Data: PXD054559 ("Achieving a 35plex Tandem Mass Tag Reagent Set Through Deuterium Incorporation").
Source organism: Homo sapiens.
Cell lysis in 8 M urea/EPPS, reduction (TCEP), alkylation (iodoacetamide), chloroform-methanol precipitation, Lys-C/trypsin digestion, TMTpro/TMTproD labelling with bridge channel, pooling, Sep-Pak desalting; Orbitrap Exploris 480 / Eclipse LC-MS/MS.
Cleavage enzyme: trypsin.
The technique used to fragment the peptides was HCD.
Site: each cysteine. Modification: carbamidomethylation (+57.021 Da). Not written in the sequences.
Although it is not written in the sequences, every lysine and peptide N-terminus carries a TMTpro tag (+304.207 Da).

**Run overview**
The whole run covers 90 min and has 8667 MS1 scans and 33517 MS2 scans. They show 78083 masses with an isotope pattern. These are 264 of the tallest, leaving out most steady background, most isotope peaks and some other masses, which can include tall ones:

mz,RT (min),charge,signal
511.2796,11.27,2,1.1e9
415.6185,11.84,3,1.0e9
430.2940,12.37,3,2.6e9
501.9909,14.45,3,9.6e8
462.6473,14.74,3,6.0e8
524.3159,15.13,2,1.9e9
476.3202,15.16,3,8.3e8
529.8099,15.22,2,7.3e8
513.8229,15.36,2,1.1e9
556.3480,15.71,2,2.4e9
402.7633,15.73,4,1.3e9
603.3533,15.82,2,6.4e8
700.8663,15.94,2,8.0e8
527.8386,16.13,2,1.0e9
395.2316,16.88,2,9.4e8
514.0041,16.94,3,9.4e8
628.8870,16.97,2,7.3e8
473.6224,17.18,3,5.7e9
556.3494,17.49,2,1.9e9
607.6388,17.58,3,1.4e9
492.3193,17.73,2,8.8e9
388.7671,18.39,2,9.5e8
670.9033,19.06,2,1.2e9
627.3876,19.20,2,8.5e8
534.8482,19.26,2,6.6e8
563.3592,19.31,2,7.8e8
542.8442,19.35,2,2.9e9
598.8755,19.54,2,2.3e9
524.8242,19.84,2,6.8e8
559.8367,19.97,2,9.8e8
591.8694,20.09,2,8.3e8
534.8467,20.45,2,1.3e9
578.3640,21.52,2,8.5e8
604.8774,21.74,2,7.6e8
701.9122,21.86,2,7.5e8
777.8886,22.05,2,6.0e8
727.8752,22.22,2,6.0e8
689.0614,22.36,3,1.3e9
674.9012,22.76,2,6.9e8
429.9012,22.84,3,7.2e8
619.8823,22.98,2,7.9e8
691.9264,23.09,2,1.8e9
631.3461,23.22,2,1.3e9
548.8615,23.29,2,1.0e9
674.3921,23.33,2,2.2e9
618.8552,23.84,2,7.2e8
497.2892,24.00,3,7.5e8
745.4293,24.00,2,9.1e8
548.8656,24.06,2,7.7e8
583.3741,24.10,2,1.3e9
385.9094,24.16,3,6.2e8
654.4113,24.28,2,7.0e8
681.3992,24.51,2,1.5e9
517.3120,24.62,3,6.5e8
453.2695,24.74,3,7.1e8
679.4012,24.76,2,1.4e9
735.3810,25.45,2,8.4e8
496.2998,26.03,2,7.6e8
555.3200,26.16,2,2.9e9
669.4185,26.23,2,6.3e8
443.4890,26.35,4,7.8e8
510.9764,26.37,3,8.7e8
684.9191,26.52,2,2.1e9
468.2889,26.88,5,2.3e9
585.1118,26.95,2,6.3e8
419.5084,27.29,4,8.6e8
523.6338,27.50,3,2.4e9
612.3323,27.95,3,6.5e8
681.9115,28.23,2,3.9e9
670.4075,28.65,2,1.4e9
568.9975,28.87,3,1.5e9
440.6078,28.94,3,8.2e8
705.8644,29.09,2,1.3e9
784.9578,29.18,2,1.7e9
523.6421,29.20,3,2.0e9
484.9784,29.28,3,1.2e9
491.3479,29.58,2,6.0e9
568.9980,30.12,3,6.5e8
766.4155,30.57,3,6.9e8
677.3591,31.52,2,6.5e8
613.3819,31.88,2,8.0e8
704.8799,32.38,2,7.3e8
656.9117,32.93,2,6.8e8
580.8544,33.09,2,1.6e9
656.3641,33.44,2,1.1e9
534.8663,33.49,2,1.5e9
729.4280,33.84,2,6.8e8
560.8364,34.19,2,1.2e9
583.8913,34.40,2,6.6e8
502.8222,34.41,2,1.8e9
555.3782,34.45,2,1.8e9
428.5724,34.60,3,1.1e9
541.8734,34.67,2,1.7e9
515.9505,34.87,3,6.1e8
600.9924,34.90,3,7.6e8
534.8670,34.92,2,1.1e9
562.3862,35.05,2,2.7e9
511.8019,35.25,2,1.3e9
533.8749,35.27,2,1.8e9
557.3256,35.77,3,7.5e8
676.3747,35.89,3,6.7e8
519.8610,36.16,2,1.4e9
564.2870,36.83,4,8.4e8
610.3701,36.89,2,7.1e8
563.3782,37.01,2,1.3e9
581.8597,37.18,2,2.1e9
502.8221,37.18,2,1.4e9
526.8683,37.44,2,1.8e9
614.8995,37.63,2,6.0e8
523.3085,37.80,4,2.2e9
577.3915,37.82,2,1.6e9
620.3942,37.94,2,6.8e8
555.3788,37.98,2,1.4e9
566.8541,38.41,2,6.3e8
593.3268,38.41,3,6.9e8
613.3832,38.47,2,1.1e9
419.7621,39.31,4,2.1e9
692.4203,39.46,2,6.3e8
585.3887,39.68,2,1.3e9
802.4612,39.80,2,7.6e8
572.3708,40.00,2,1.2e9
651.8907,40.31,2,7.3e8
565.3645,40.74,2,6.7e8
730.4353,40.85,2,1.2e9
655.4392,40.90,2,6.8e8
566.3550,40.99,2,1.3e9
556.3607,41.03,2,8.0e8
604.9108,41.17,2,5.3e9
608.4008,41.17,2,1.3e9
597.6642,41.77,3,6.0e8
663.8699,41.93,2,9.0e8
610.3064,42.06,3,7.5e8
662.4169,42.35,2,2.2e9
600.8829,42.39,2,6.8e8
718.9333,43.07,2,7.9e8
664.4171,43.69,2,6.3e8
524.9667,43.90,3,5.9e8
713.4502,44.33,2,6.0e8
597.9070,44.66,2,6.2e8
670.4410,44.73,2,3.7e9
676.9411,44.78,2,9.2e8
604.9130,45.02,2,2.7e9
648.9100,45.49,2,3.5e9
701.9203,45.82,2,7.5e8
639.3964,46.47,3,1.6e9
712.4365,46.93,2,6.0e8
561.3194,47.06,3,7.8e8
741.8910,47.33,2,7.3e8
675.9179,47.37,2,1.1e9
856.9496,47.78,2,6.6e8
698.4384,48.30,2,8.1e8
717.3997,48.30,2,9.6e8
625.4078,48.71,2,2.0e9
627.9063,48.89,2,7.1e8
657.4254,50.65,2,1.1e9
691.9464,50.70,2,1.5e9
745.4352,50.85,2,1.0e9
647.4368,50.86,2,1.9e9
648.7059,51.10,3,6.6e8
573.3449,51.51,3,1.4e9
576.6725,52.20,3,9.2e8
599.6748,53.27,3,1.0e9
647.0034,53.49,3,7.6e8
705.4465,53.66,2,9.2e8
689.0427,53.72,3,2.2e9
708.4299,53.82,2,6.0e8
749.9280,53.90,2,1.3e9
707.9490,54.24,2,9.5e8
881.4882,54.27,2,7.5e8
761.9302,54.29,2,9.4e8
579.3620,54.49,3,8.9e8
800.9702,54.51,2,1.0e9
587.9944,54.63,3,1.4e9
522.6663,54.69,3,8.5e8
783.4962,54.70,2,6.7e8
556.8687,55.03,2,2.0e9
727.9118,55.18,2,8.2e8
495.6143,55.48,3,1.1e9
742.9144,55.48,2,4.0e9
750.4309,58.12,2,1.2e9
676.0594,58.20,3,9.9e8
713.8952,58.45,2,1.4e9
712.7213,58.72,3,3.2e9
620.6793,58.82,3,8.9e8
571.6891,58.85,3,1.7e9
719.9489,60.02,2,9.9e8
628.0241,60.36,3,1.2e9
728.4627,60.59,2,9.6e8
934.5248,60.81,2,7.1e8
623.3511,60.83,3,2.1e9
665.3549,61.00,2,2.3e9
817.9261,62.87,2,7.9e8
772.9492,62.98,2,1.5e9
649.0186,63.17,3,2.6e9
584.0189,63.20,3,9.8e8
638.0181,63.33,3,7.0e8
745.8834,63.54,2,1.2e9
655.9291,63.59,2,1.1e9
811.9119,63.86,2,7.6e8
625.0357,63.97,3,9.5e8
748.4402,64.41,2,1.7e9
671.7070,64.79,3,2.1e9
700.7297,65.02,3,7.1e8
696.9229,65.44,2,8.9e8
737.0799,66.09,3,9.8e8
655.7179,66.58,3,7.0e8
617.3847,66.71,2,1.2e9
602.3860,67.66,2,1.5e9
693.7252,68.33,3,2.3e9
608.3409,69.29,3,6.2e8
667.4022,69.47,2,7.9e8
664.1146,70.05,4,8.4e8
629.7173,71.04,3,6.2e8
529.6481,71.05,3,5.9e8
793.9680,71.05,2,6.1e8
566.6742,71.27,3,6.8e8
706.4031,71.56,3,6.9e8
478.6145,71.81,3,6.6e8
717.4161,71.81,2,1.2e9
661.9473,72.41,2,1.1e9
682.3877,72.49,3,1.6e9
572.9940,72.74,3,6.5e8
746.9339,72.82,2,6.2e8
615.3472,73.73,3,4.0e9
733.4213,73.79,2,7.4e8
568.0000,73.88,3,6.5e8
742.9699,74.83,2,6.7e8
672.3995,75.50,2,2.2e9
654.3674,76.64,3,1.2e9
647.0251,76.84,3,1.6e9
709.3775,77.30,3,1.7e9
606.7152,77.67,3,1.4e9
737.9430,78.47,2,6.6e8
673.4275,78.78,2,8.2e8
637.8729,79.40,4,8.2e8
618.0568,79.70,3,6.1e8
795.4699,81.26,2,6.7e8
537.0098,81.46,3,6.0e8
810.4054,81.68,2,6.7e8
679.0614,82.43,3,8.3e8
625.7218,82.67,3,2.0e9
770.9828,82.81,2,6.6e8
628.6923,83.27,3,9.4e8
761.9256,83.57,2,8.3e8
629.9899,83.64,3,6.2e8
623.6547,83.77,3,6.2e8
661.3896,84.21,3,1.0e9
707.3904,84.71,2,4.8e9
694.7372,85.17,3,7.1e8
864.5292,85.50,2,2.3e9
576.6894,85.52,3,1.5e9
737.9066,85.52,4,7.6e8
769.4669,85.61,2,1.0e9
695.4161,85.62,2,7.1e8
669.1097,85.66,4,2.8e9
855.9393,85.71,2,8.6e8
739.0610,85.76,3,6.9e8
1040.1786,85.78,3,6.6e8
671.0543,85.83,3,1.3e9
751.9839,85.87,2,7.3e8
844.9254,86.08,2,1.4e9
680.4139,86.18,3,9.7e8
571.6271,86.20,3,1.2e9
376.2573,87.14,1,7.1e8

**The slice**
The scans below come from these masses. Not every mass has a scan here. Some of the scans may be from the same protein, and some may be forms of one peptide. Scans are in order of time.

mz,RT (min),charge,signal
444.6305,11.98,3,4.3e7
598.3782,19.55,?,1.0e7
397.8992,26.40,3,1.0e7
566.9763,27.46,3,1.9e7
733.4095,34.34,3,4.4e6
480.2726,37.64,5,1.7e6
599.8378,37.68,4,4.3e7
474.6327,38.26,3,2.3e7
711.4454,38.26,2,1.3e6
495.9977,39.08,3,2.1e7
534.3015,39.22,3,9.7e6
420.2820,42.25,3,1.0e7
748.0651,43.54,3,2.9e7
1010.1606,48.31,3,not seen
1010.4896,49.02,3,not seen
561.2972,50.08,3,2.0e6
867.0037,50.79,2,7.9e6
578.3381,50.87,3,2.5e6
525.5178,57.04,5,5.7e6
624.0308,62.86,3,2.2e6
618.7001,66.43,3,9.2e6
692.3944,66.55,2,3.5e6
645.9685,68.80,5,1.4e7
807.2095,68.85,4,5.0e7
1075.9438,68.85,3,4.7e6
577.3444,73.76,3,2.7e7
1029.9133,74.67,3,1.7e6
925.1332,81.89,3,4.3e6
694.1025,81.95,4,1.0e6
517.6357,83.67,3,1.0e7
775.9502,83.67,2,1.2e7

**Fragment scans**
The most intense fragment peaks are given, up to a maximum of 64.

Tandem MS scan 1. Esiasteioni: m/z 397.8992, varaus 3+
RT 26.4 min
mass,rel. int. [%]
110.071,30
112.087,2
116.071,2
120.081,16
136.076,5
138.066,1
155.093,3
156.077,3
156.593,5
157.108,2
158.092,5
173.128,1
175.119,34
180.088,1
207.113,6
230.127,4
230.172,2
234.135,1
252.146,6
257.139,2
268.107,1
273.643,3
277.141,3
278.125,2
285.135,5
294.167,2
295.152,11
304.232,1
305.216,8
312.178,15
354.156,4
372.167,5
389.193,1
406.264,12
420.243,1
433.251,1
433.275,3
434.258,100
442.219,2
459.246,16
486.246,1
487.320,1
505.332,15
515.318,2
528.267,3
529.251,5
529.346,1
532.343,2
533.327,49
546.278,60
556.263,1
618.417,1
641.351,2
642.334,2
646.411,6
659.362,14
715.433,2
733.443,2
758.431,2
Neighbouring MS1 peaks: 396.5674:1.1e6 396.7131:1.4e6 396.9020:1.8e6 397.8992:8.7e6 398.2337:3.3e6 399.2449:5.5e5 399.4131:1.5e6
Sequences that fit:
1) EVLSFHR | 99%
Ions assigned:
ion	m/z
b1	434.258
y4	546.278
b2	533.327
y1	175.119
H immonium	110.071
y3	459.246
F immonium	120.081
y2	312.178
a2	505.332
y5	659.362
a1	406.264
y2-NH3	295.152
whole tag	305.216
b3	646.411
y4-NH3	529.251
internal SFH	372.167
internal FH	285.135
y1-NH3	158.092
y2^2	156.593
internal SFH-H2O	354.156
y3^2	230.127
y4^2	273.643
y4-H2O	528.267
R-NH3 immonium	112.087
y5-H2O	641.351
y3-NH3	442.219
b4	733.443
y2-H2O	294.167
y6	758.431
y5-NH3	642.334
b2-H2O	515.318
internal FH-CO	257.139
b4-H2O	715.433
y1-H2O	157.108
a3	618.417

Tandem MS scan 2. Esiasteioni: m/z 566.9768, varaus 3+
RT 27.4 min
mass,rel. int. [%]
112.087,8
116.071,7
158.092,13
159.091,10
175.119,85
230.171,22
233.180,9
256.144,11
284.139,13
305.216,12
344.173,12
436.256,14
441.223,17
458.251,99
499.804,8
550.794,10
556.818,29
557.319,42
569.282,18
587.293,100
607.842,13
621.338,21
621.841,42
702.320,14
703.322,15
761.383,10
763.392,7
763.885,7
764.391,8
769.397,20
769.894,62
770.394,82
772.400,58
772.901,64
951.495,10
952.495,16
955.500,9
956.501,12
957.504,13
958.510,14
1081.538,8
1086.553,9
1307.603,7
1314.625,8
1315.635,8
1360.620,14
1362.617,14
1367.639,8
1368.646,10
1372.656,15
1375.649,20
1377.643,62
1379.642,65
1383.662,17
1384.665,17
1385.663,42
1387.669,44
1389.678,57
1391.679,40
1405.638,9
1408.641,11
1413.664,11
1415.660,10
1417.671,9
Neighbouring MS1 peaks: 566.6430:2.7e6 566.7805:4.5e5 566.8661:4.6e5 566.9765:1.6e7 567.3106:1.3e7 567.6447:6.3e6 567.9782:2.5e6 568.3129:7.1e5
Sequences that fit:
1) MKEDEPWR | 99%
Ions assigned:
ion	m/z
y4	587.293
y3	458.251
y1	175.119
b4^2	556.818
b5^2	621.338
y4-H2O	569.282
y3-NH3	441.223
y5	702.320
b1	436.256
y1-NH3	158.092
whole tag	305.216
y2-NH3	344.173
W immonium	159.091
R-NH3 immonium	112.087

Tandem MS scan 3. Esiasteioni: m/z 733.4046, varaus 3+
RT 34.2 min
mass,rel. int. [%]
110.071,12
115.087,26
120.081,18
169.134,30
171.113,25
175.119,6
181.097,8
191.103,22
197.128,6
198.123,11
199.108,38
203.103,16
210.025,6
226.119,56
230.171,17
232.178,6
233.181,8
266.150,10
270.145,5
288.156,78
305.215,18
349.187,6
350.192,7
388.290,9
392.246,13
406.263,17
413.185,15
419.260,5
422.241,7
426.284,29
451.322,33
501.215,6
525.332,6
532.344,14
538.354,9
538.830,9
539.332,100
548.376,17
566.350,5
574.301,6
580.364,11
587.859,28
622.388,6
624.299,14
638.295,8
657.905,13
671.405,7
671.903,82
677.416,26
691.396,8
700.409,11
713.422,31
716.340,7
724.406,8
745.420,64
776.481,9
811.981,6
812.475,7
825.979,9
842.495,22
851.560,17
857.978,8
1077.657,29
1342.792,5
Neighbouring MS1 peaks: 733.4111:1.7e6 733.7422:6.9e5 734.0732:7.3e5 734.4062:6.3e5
Sequences that fit:
1) GGKPEPPAM[Oxidation]PQPVPTA | 90%
Ions assigned:
ion	m/z
b5^2	539.332
b8^2	671.903
y3	288.156
b9^2	745.420
internal PQ	226.119
internal PT	199.108
internal PV-CO	169.134
b3^2	426.284
b5	1077.657
b6^2	587.859
internal PT-CO	171.113
y2	191.103
whole tag	305.215
b3	851.560
internal PPAM[Oxidation]	413.185
internal PQ-CO	198.123
internal PPA	266.150
internal PPAM[Oxidation]PQ	638.295
internal PT-H2O	181.097
b11^2	857.978
internal PQPV	422.241
internal PV	197.128
y3-H2O	270.145
b2	419.260
b8	1342.792

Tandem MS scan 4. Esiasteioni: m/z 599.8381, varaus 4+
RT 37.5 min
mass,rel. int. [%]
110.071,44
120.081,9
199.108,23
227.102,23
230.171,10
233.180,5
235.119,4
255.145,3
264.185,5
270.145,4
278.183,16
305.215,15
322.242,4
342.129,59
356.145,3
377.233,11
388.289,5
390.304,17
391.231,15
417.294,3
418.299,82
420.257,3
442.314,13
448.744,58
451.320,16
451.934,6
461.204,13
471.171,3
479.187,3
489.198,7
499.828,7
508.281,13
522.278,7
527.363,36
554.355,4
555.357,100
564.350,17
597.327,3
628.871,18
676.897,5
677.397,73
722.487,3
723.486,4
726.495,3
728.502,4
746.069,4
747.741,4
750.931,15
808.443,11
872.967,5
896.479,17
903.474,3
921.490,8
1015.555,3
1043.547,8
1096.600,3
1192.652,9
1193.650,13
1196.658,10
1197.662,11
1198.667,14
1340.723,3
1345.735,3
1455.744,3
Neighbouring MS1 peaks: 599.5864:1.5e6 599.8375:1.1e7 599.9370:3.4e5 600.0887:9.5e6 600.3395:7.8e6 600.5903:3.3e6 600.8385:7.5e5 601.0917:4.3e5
Sequences that fit:
1) LHPEDFPEEDKK | 99%
Ions assigned:
ion	m/z
b2	555.357
b1	418.299
y6^2	677.397
internal PED	342.129
b5^2	448.744
H immonium	110.071
a2	527.363
internal PE	227.102
internal PE-CO	199.108
y5^2	628.871
a1	390.304
y4^2	564.350
b5	896.479
b2^2	278.183
y1	451.320
y7^2	750.931
b4^2	391.231
whole tag	305.215
parent^2	1198.667
y2^2	442.314
y8^2	808.443
F immonium	120.081
b6	1043.547
y10^2	921.490
y3^2	499.828
internal PEDF	489.198
b6^2	522.278
y6^3	451.934
y9^2	872.967
internal HP	235.119
a6	1015.555
internal PEEDK	903.474
internal PEED	471.171
internal PEE	356.145
internal HPED	479.187

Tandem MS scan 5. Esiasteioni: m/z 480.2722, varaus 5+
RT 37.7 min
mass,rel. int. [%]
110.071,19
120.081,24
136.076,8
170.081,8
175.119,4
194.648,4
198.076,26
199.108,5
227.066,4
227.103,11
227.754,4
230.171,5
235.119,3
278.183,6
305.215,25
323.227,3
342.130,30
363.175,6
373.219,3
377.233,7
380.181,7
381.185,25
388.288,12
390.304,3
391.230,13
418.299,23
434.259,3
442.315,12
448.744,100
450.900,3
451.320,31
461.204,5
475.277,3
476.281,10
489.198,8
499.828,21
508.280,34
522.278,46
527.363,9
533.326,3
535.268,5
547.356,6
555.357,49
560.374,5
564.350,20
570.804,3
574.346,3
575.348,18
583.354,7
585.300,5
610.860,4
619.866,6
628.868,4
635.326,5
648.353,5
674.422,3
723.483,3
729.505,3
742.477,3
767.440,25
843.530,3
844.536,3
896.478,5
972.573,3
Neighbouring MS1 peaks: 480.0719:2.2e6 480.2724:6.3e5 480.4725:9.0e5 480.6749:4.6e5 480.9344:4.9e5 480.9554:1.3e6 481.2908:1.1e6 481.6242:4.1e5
Sequences that fit:
1) LHPEDFPEEDKK as its M+1 isotope | 99%
Ions assigned:
ion	m/z
b5^2	448.744
b2	555.357
b6^2	522.278
y1	451.320
internal PED	342.130
whole tag	305.215
F immonium	120.081
b1	418.299
y3^2	499.828
y4^2	564.350
H immonium	110.071
b4^2	391.230
y2^2	442.315
internal PE	227.103
a2	527.363
internal PEDF	489.198
y5-H2O^2	619.866
b2^2	278.183
internal PE-CO	199.108
b8^2	635.326
b5	896.478
y5^2	628.868
b7^2	570.804
a1	390.304
internal HP	235.119

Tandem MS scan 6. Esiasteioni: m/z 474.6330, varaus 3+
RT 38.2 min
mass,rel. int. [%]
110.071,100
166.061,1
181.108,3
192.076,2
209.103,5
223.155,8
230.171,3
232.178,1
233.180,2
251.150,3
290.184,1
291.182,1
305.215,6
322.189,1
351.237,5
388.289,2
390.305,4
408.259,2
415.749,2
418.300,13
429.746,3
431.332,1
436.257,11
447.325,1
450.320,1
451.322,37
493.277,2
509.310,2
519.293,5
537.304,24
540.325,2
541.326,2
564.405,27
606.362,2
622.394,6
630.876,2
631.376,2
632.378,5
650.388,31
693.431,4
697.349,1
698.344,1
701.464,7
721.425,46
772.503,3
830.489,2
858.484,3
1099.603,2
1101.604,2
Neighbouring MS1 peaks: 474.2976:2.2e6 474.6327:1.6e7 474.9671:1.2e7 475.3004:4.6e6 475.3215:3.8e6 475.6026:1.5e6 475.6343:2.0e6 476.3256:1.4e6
Sequences that fit:
1) MTLAHIK | 99%
Ions assigned:
ion	m/z
H immonium	110.071
b4	721.425
y1	451.322
b3	650.388
y2	564.405
b2	537.304
b1	436.257
internal HI-CO	223.155
y3	701.464
whole tag	305.215
a3	622.394
b3-H2O	632.378
y3^2	351.237
b2-H2O	519.293
internal AH	209.103
a4	693.431
b5^2	429.746
internal HI	251.150
y4	772.503
b5	858.484
internal AH-CO	181.108
a2	509.310
a1	408.259
a5	830.489
internal LAH	322.189

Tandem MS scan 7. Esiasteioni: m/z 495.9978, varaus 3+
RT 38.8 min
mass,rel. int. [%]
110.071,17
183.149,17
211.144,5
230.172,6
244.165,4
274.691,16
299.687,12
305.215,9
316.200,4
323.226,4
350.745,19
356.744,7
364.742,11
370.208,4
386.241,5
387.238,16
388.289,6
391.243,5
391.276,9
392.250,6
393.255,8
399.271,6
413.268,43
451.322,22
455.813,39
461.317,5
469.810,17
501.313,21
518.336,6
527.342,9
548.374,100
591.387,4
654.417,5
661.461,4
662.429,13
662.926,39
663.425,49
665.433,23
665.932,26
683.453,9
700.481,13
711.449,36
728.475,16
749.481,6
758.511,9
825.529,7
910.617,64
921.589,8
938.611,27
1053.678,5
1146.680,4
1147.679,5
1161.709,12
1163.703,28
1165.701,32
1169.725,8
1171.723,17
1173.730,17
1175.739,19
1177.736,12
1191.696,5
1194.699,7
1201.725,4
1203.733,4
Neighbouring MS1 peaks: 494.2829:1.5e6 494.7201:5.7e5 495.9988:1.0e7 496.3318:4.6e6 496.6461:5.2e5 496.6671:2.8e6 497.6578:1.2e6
Sequences that fit:
1) RGPLPIPK | 99%
Ions assigned:
ion	m/z
y2	548.374
a6	910.617
b5^2	413.268
b4-NH3	711.449
b6	938.611
y1	451.322
b2-NH3	501.313
b6^2	469.810
b4	728.475
y2^2	274.691
a4	700.481
b3-NH3^2	299.687
b4^2	364.742
whole tag	305.215
y4	758.511
b6-NH3	921.589
b5	825.529
b2	518.336
b1	461.317
y3	661.461

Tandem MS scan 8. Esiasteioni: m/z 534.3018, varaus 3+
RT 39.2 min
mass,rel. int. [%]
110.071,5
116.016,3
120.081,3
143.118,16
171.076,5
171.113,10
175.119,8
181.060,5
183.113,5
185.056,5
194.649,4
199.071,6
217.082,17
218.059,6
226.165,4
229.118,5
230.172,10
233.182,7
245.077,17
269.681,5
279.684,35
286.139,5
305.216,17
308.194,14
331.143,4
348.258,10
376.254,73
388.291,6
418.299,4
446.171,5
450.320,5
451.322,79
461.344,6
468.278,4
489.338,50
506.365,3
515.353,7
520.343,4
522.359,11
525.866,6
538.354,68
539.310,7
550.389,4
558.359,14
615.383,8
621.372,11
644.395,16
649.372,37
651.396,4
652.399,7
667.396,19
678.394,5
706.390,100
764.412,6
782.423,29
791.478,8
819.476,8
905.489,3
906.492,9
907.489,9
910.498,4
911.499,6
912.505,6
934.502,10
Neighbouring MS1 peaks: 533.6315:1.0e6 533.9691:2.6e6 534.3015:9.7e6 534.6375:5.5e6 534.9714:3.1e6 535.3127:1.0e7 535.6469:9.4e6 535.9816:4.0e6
Sequences that fit:
1) ALCGLDESK | 99%
Ions assigned:
ion	m/z
b4	706.390
y1	451.322
b1	376.254
y2	538.354
b2	489.338
b3	649.372
y4	782.423
y3	667.396
internal ES	217.082
internal DE	245.077
whole tag	305.216
internal GL-CO	143.118
a3	621.372
internal GL	171.113
b6	934.502
a1	348.258
b5	819.476
a5	791.478
internal CG	218.059
y4-H2O	764.412
internal ES-H2O	199.071
a2	461.344
a4	678.394
internal CGLD	446.171
internal GLD	286.139
y2^2	269.681
internal LD	229.118
y2-H2O	520.343
internal LCG	331.143
y1^2	226.165

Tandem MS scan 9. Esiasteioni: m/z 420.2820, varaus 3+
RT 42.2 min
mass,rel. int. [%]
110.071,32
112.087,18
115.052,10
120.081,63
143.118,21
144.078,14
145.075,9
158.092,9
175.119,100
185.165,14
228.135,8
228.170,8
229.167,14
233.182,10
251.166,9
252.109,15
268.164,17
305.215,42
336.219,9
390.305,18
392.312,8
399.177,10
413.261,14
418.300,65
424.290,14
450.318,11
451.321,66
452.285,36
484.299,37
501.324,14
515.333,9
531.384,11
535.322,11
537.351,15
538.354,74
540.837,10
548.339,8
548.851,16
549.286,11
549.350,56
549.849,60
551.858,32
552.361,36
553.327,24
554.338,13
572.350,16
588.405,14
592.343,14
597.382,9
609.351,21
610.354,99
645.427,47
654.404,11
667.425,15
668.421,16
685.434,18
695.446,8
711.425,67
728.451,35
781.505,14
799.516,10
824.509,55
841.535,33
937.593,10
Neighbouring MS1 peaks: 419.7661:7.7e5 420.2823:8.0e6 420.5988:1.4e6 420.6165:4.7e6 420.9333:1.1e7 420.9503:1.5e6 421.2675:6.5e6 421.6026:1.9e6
Sequences that fit:
1) LLGGLAVRR | 99%
Ions assigned:
ion	m/z
y1	175.119
y7-NH3	711.425
b1	418.300
y8-NH3	824.509
b4	645.427
whole tag	305.215
y4-NH3	484.299
y7	728.451
y8	841.535
R-NH3 immonium	112.087
a1	390.305
y4	501.324
y3-NH3	413.261
b3	588.405
y6-NH3	654.404
b2	531.384
y4^2	251.166
y5-NH3	597.382
y1-NH3	158.092
y6^2	336.219
internal LGG	228.135

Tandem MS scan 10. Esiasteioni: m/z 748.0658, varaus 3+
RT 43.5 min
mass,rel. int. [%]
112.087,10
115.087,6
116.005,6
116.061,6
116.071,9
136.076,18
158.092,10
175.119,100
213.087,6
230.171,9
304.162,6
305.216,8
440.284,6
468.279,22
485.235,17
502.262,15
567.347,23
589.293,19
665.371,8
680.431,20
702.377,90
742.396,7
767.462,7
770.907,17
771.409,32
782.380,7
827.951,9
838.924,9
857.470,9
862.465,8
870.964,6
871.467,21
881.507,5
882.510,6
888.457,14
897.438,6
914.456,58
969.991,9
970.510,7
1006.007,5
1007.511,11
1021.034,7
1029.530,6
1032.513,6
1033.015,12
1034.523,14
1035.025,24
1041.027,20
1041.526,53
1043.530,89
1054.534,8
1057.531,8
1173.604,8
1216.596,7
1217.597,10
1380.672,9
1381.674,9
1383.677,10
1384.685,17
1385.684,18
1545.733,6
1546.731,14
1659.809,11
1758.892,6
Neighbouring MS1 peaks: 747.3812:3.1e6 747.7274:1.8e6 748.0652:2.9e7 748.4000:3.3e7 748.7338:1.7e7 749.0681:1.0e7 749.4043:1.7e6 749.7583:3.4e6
Sequences that fit:
1) YVLSNQYRPDISPTER | 99%
Ions assigned:
ion	m/z
y1	175.119
y6	702.377
y8	914.456
b2	567.347
b1	468.279
b3	680.431
y5	589.293
Y immonium	136.076
b10^2	770.907
y4-NH3	485.235
y4	502.262
R-NH3 immonium	112.087
y10-NH3 13C	1217.597
y1-NH3	158.092
whole tag	305.216
b4	767.462
y10-NH3	1216.596
parent-NH3^3	742.396
y13-NH3	1545.733
b12^2	870.964
y2	304.162
b5 13C	882.510
internal PD	213.087
y8-NH3	897.438
a1	440.284
b5	881.507

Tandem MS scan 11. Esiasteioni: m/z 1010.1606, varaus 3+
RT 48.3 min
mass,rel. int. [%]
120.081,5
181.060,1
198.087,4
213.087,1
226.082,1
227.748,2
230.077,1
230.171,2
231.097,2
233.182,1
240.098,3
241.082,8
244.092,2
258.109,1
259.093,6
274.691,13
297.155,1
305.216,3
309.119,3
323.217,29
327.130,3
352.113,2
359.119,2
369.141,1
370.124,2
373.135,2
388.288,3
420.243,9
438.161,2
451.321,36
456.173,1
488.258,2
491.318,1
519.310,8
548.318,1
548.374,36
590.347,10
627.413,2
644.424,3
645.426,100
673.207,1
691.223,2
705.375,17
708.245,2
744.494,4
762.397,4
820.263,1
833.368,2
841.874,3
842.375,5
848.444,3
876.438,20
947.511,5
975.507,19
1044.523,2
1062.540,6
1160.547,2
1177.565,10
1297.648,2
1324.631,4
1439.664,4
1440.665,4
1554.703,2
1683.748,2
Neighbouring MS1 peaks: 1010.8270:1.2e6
Sequences that fit:
1) DVADGNVSDFDNEEEEQSVPPK | 99%
Ions assigned:
ion	m/z
y3	645.426
y1	451.321
y2	548.374
y3^2	323.217
b6	876.438
b7	975.507
b4	705.375
y2^2	274.691
b3	590.347
b9	1177.565
b1	420.243
b2	519.310
internal EE-H2O	241.082
b8	1062.540
internal EE	259.093
F immonium	120.081
a7	947.511
b11 13C	1440.665
b11	1439.664
y4	744.494
b5	762.397
b10	1324.631
internal EQ-H2O	240.098
a6	848.444
whole tag	305.216
internal NE	244.092
y3-H2O	627.413
internal EE-CO	231.097
internal DNE	359.119
b8-H2O	1044.523
b9-NH3	1160.547
internal NEE	373.135
internal DN	230.077
a2	491.318
internal EQ	258.109
internal NE-H2O	226.082

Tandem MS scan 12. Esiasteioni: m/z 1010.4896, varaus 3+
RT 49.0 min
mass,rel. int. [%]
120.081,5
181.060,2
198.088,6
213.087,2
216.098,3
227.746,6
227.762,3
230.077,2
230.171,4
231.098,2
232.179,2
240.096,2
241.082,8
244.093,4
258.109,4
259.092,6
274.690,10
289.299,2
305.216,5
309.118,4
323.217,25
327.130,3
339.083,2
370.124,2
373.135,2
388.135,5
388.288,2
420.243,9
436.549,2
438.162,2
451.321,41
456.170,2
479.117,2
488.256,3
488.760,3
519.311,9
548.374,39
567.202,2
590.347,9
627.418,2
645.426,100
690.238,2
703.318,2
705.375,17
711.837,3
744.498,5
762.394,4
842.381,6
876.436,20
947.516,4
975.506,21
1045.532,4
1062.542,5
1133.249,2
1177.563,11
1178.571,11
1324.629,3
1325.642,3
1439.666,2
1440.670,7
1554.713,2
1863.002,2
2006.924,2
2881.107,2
Sequences that fit:
1) DVADGNVSDFDNEEEEQSVPPK as its M+1 isotope | 70%
2) DVADGNVSDFDN[Deamidated]EEEEQSVPPK | 30%
The extra dalton could be deamidation or an isotope peak.
Ions assigned (best match):
ion	m/z
y3	645.426
y1	451.321
y2	548.374
y3^2	323.217
b7	975.506
b6	876.436
b4	705.375
b9 13C	1178.571
b9	1177.563
y2^2	274.690
b3	590.347
b1	420.243
b2	519.311
internal EE-H2O	241.082
b11 13C	1440.670
internal EE	259.092
internal QS-H2O	198.088
b8	1062.542
y4	744.498
internal EEE	388.135
whole tag	305.216
F immonium	120.081
a7	947.516
b5	762.394
internal NE	244.093
internal EQ	258.109
internal QS	216.098
b10 13C	1325.642
b10	1324.629
internal EQ-H2O	240.096
y3-H2O	627.418
internal EEE-H2O	370.124
internal NEE	373.135
internal DN	230.077
internal EE-CO	231.098
b11	1439.666

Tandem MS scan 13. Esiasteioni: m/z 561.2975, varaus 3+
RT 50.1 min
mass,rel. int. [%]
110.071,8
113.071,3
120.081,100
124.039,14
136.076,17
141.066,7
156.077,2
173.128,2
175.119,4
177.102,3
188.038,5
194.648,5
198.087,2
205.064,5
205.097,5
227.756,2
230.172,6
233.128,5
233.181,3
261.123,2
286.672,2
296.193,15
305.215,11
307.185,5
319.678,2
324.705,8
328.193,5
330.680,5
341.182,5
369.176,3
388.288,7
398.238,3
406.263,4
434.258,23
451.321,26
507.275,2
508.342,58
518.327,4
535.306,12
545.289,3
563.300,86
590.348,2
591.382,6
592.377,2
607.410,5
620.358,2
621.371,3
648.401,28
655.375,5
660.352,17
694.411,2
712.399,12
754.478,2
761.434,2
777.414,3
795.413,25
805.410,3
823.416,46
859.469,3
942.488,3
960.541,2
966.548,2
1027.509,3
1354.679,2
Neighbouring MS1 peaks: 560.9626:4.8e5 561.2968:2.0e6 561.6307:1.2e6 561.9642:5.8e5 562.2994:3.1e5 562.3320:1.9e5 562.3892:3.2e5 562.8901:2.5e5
Sequences that fit:
1) EEPYFGM[Oxidation]GK | 99%
Ions assigned:
ion	m/z
F immonium	120.081
b2	563.300
y2	508.342
b4	823.416
y4-CH4SO	648.401
y1	451.321
b1	434.258
b3	660.352
Y immonium	136.076
y3-CH4SO^2	296.193
a2	535.306
y4	712.399
whole tag	305.215
y3-CH4SO	591.382
internal PY-CO	233.128
internal FG	205.097
internal GM[Oxidation]	205.064
y3^2	328.193
y3	655.375
a1	406.263
b4-H2O	805.410
b6	1027.509
b2-H2O	545.289
y5	859.469
internal FG-CO	177.102
internal PY	261.123
y3-NH3^2	319.678

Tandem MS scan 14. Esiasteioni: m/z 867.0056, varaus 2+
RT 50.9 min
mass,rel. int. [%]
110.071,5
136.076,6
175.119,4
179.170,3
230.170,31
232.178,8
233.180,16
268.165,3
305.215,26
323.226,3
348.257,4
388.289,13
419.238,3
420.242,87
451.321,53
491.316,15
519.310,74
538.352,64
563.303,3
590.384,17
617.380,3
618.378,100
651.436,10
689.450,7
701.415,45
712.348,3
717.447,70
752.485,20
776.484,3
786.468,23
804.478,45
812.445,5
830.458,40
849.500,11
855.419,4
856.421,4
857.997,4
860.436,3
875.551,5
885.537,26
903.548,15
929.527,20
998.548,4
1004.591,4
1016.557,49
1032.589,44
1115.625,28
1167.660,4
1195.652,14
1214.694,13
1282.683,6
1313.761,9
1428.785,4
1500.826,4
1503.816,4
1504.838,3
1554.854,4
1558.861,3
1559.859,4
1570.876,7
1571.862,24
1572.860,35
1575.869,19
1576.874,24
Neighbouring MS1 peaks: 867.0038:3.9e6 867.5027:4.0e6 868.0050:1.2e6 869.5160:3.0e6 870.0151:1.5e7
Sequences that fit:
1) DVVVSVEYSK | 99%
Ions assigned:
ion	m/z
b3	618.378
b1	420.242
b2	519.310
b4	717.447
y2	538.352
y1	451.321
y6	1016.557
b5	804.478
y3	701.415
b7	1032.589
y4	830.458
y7	1115.625
b6-H2O	885.537
whole tag	305.215
b5-H2O	786.468
y5	929.527
a3	590.384
a2	491.316
b6	903.548
b8	1195.652
y8	1214.694
y9	1313.761
a4	689.450
b9	1282.683
Y immonium	136.076
y4-H2O	812.445
a6	875.551
parent-H2O^2	857.997
a8	1167.660
y6-H2O	998.548
a7	1004.591
a5	776.484

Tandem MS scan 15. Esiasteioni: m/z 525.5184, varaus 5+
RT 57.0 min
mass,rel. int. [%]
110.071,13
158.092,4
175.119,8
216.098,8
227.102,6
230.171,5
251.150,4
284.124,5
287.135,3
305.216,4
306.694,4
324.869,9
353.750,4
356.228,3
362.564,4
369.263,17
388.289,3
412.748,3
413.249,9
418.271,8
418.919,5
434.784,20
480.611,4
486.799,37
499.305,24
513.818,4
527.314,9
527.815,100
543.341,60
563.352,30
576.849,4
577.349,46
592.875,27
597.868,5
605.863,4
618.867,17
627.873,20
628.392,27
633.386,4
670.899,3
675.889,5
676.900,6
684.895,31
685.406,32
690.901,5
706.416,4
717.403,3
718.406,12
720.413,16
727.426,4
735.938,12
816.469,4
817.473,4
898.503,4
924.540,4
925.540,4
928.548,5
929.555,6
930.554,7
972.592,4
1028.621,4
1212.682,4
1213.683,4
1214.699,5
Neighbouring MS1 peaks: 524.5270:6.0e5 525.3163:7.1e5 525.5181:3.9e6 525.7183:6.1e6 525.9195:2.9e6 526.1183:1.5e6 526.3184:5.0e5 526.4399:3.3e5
Sequences that fit:
1) KMEGVTNAVLHEVKR | 99%
Ions assigned:
ion	m/z
b4^2	527.815
y6^2	543.341
b5^2	577.349
y5^2	486.799
b7^2	684.895
y8^2	628.392
y7^2	592.875
b3^2	499.305
b6^2	627.873
b2^2	434.784
b6-H2O^2	618.867
b1^2	369.263
b8^2	720.413
H immonium	110.071
y10^2	735.938
y5^3	324.869
y4^2	418.271
y1	175.119
internal TN	216.098
y9-NH3^2	676.900
b7-H2O^2	675.889
y5	972.592
y10-NH3^2	727.426
whole tag	305.216
internal LH	251.150
y6^3	362.564
y3^2	353.750
y1-NH3	158.092
internal TNA	287.135

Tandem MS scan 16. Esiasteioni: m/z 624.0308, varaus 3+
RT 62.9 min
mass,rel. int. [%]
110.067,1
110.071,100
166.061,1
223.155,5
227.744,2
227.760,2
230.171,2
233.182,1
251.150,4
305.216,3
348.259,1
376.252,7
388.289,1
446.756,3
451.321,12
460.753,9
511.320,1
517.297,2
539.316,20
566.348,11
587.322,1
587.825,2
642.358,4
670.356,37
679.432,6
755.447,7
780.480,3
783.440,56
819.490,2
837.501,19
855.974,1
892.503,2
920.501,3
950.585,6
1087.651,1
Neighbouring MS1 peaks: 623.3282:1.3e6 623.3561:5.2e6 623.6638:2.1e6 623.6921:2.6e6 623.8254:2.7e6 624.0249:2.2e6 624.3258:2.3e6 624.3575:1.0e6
Sequences that fit:
1) AYMLHIGTLDK | 99%
Ions assigned:
ion	m/z
H immonium	110.071
b4	783.440
b3	670.356
b2	539.316
y5	837.501
y1	451.321
y2	566.348
b5^2	460.753
a4	755.447
b1	376.252
y6	950.585
y3	679.432
internal LH-CO	223.155
internal LH	251.150
a3	642.358
b5	920.501
y4	780.480
whole tag	305.216
y5-H2O	819.490
b6^2	517.297
a5	892.503
a1	348.259
y7	1087.651
b8-H2O^2	587.322
a2	511.320

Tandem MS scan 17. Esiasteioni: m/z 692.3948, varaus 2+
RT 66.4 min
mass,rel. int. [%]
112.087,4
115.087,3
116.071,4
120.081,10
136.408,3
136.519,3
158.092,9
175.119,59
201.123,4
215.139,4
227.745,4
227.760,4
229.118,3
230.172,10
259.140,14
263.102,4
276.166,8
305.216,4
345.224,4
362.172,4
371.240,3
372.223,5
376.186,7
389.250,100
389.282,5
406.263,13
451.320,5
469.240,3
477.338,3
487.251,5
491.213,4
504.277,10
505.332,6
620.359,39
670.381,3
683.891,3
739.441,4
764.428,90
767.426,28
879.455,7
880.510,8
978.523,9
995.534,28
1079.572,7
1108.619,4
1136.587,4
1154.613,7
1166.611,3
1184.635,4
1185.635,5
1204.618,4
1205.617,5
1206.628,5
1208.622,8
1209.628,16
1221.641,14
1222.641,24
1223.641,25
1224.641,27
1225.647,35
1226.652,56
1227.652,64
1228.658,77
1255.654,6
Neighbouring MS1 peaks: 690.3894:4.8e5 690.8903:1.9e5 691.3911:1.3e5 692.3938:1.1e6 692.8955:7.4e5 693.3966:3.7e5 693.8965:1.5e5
Sequences that fit:
1) TVDFIDLTR | 99%
Ions assigned:
ion	m/z
y3	389.250
y6	764.428
y1	175.119
b3	620.359
b4	767.426
b6	995.534
y2-NH3	259.140
b1	406.263
F immonium	120.081
y4	504.277
y1-NH3	158.092
y8	978.523
y2	276.166
b5	880.510
y7	879.455
internal DFI	376.186
b2	505.332
y3-NH3	372.223
y4-NH3	487.251
internal VDF	362.172
internal DF	263.102
internal DFID	491.213
internal LT	215.139
b7	1108.619
internal ID-CO	201.123
whole tag	305.216
R-NH3 immonium	112.087
internal ID	229.118
y3-H2O	371.240
a2	477.338

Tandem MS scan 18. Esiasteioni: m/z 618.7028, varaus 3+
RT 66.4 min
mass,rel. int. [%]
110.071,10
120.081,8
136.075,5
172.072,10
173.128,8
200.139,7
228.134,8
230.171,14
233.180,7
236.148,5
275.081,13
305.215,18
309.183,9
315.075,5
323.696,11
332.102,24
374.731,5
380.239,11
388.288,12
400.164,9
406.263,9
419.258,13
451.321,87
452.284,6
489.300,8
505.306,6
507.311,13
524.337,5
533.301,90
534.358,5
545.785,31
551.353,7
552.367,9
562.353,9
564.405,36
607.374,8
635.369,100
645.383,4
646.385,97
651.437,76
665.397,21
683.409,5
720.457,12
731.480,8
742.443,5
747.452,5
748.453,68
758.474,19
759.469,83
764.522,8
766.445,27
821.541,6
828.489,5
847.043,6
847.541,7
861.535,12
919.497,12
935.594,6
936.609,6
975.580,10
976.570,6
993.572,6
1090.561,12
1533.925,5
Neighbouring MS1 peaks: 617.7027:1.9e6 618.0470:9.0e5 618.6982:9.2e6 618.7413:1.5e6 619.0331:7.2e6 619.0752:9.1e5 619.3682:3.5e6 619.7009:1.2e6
Sequences that fit:
1) NNLLCNGLSLK | 90%
Ions assigned:
ion	m/z
b3	646.385
b2	533.301
y1	451.321
b4	759.469
y3	651.437
y2	564.405
internal CNG	332.102
whole tag	305.215
internal CN	275.081
b1	419.258
b7	1090.561
b5	919.497
internal NG	172.072
y4	764.522
internal NL	228.134
internal NL-CO	200.139
y5	821.541
y6	935.594
a2	505.306
b4-NH3	742.443

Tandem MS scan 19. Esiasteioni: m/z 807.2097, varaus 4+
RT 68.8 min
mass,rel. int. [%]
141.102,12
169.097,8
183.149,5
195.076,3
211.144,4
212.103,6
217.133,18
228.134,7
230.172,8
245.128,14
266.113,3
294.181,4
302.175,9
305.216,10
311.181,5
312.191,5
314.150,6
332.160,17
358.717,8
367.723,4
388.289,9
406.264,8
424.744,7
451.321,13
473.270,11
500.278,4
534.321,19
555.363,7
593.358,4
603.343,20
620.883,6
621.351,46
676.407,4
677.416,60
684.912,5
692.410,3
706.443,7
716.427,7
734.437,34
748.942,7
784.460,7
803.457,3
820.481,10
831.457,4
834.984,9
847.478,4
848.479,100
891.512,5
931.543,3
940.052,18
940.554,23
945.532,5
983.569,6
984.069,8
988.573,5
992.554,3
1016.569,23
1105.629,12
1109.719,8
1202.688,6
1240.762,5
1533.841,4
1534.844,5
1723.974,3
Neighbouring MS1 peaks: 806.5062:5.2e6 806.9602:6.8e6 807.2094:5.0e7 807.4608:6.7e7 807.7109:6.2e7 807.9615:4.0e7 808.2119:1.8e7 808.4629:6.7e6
Sequences that fit:
1) TQSLNPAPFSPLTAQQMKPEK | 99%
Ions assigned:
ion	m/z
b5	848.479
y3	677.416
b3	621.351
b4	734.437
b7	1016.569
y11^2 13C	940.554
b3-H2O	603.343
b2	534.321
internal PF-CO	217.133
y11^2	940.052
internal PFS	332.160
internal PF	245.128
y1	451.321
y14^2	1105.629
internal PA-CO	141.102
a5	820.481
whole tag	305.216
y9^2	834.984
b1	406.264
y12^2 13C	984.069
y4	1109.719
internal PA	169.097
y8^2	784.460
internal LN	228.134
b4-H2O	716.427
y4^2	555.363
a4	706.443
y7^2	748.942
y5^2	620.883
y12^2	983.569
internal NP	212.103
internal PFS-H2O	314.150
internal PL-CO	183.149
b6	945.532
y5	1240.762
y6^2	684.912
a7	988.573
internal PLT	312.191
internal PL	211.144
a3	593.358
internal PLT-H2O	294.181
y11-NH3^2	931.543
internal QMK	692.410

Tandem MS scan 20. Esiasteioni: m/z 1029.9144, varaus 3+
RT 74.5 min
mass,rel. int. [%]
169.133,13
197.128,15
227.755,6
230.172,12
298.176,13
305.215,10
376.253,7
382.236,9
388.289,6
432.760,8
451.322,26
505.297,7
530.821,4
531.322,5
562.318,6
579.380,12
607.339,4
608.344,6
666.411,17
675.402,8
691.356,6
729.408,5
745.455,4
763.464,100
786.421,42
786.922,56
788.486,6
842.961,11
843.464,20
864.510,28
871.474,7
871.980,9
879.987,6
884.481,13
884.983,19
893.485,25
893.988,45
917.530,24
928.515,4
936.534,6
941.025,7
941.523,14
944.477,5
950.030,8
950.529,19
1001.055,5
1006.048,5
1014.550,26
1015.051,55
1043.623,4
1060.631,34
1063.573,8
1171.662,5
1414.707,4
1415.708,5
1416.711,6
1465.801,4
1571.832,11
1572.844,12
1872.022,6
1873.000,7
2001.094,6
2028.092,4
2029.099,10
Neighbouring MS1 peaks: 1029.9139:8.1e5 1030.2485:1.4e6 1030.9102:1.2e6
Sequences that fit:
1) AEGENRPIATLDLTLEPVTPSQK | 99%
Ions assigned:
ion	m/z
y4	763.464
b12^2 13C	786.922
b16^2 13C	1015.051
b14^2 13C	893.988
b12^2	786.421
y7	1060.631
y5	864.510
y1	451.322
b16^2	1014.550
b14^2	893.485
b13^2 13C	843.464
y15-NH3^2	950.529
b14-NH3^2	884.983
y3	666.411
internal PV	197.128
b15-NH3^2	941.523
internal PV-CO	169.133
internal PVT	298.176
b14-H2O^2	884.481
y2	579.380
b12 13C	1572.844
b13^2	842.961
b12	1571.832
whole tag	305.215
b16 13C	2029.099
y4^2	382.236
b15^2	950.030
y5^2	432.760
b2	505.297
b1	376.253
b15-H2O^2	941.025
b4	691.356
b3	562.318
b6-NH3	944.477
y7^2 13C	531.322
b16-NH3^2	1006.048
b16	2028.092
y4-H2O	745.455
y7^2	530.821

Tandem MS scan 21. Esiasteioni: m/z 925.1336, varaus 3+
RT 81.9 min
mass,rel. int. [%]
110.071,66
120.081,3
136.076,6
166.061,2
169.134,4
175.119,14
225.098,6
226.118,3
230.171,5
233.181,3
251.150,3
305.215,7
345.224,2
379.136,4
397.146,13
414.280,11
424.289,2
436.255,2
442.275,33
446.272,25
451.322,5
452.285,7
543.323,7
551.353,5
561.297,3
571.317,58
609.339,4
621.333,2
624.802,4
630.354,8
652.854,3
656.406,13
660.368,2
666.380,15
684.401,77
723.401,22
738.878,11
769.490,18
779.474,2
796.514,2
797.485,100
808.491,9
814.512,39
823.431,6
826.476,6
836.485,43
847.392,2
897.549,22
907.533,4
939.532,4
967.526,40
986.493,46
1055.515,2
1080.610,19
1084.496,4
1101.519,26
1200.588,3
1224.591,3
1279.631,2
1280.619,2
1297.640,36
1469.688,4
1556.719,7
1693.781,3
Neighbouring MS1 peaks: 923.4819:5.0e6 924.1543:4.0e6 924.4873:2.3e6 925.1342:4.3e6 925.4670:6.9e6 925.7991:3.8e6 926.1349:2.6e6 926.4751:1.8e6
Sequences that fit:
1) FVDGLMIHSGDPVN[Deamidated]YYVDTAVR | 99%
Ions assigned:
ion	m/z
H immonium	110.071
y8	986.493
b5	836.485
b6	967.526
y11	1297.640
y9	1101.519
y4	446.272
b4	723.401
b7	1080.610
b3	666.380
y1	175.119
internal HSGD	397.146
b11^2	738.878
a5	808.491
whole tag	305.215
y14	1556.719
b1	452.285
internal HS	225.098
y7	823.431
Y immonium	136.076
b2	551.353
b8^2	609.339
a6	939.532
y13	1469.688
y9-NH3	1084.496
y15	1693.781
internal IH	251.150
y5	561.297
b9^2	652.854
y10	1200.588
F immonium	120.081
y11-NH3	1280.619
y11-H2O	1279.631
y6	660.368
y15^2	847.392
a1	424.289
y3	345.224

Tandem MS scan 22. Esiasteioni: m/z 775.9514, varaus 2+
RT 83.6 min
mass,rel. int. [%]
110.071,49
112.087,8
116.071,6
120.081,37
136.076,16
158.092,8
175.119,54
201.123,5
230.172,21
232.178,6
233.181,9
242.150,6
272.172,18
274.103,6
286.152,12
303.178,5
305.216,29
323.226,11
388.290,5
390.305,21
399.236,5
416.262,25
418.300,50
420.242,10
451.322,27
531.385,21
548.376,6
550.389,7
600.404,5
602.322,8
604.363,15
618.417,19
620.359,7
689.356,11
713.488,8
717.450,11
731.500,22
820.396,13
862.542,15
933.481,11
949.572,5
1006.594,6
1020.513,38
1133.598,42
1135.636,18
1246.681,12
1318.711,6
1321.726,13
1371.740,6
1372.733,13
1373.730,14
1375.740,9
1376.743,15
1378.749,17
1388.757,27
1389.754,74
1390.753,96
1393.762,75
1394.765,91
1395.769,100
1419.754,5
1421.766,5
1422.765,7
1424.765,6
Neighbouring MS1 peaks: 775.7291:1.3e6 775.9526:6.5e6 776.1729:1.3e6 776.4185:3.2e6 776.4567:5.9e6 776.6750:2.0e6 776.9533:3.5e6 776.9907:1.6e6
Sequences that fit:
1) LISLMSGELQR | 99%
Ions assigned:
ion	m/z
y1	175.119
b1	418.300
y10	1133.598
y9	1020.513
whole tag	305.216
y3	416.262
b4	731.500
b2	531.385
a1	390.305
b3	618.417
b8	1135.636
b5	862.542
y7	820.396
y2-NH3	286.152
y6	689.356
y8	933.481
y5	602.322
R-NH3 immonium	112.087
y1-NH3	158.092
b4-H2O	713.488
internal SGE	274.103
b7	1006.594
y3-NH3	399.236
b6	949.572
y2	303.178
b3-H2O	600.404

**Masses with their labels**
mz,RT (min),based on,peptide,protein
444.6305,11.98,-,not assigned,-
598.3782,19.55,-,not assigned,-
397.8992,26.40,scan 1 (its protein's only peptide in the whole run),EVLSFHR,CXorf38 (rests on one peptide)
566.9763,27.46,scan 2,MKEDEPWR,SLC12A2
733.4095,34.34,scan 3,GGKPEPPAM[Oxidation]PQPVPTA,RPS3
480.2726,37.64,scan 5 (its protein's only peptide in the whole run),LHPEDFPEEDKK as its M+1 isotope,NDUFC2 (rests on one peptide)
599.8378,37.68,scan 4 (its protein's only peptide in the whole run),LHPEDFPEEDKK,NDUFC2 (rests on one peptide)
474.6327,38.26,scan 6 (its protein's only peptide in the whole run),MTLAHIK,MICA (rests on one peptide)
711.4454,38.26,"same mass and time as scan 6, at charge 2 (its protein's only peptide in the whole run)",MTLAHIK,MICA (rests on one peptide)
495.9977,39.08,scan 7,RGPLPIPK,PSTPIP2
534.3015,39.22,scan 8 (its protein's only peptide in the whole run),ALCGLDESK,LONP1 (rests on one peptide)
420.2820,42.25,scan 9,LLGGLAVRR,RPS3
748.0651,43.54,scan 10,YVLSNQYRPDISPTER,AFDN
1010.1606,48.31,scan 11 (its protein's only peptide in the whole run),DVADGNVSDFDNEEEEQSVPPK,TTI1 (rests on one peptide)
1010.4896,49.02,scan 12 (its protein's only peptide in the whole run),DVADGNVSDFDNEEEEQSVPPK as its M+1 isotope (uncertain),TTI1 (rests on one peptide)
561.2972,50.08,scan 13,EEPYFGM[Oxidation]GK,FTO
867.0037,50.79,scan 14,DVVVSVEYSK,SLC12A2
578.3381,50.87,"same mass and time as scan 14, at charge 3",DVVVSVEYSK,SLC12A2
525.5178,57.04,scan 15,KMEGVTNAVLHEVKR,FTO
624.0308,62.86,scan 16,AYMLHIGTLDK,PSTPIP2
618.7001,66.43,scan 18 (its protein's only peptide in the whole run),NNLLCNGLSLK,EXD2 (rests on one peptide)
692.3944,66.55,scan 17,TVDFIDLTR,SIMC1
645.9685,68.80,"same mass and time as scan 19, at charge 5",TQSLNPAPFSPLTAQQMKPEK,AFDN
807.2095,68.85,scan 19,TQSLNPAPFSPLTAQQMKPEK,AFDN
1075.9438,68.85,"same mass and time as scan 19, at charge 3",TQSLNPAPFSPLTAQQMKPEK,AFDN
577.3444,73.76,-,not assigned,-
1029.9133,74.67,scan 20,AEGENRPIATLDLTLEPVTPSQK,SIMC1 (or a close relative)
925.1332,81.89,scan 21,FVDGLMIHSGDPVN[Deamidated]YYVDTAVR,RPS3
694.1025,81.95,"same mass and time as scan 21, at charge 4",FVDGLMIHSGDPVN[Deamidated]YYVDTAVR,RPS3
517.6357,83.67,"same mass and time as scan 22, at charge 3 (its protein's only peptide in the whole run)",LISLMSGELQR,C2CD5 (rests on one peptide)
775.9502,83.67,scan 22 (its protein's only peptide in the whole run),LISLMSGELQR,C2CD5 (rests on one peptide)

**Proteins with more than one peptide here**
- Scans 2 and 14: 2 peptides of Solute carrier family 12 member 2 (SLC12A2, P55011). These scans cover residues 949-958 and 1126-1133 of its 1212 residues.
- Scans 3, 9 and 21: 3 peptides of Small ribosomal subunit protein uS3 (RPS3, P23396). These scans cover residues 109-117, 152-173 and 228-243 of its 243 residues.
- Scans 7 and 16: 2 peptides of Proline-serine-threonine phosphatase-interacting protein 2 (PSTPIP2, Q9H939). These scans cover residues 190-200 and 308-315 of its 334 residues.
- Scans 10 and 19: 2 peptides of Afadin (AFDN, P55196). These scans cover residues 644-659 and 1446-1466 of its 1824 residues.
- Scans 13 and 15: 2 peptides of Alpha-ketoglutarate-dependent dioxygenase FTO (FTO, Q9C0B1). These scans cover residues 217-225 and 409-423 of its 505 residues.
- Scans 17 and 20: 2 peptides of Isoform 5 of SUMO-interacting motif-containing protein 1 (SIMC1, Q8NDZ2-5). These scans cover residues 42-50 and 70-92 of its 891 residues. 1 of the peptides could also come from a close relative.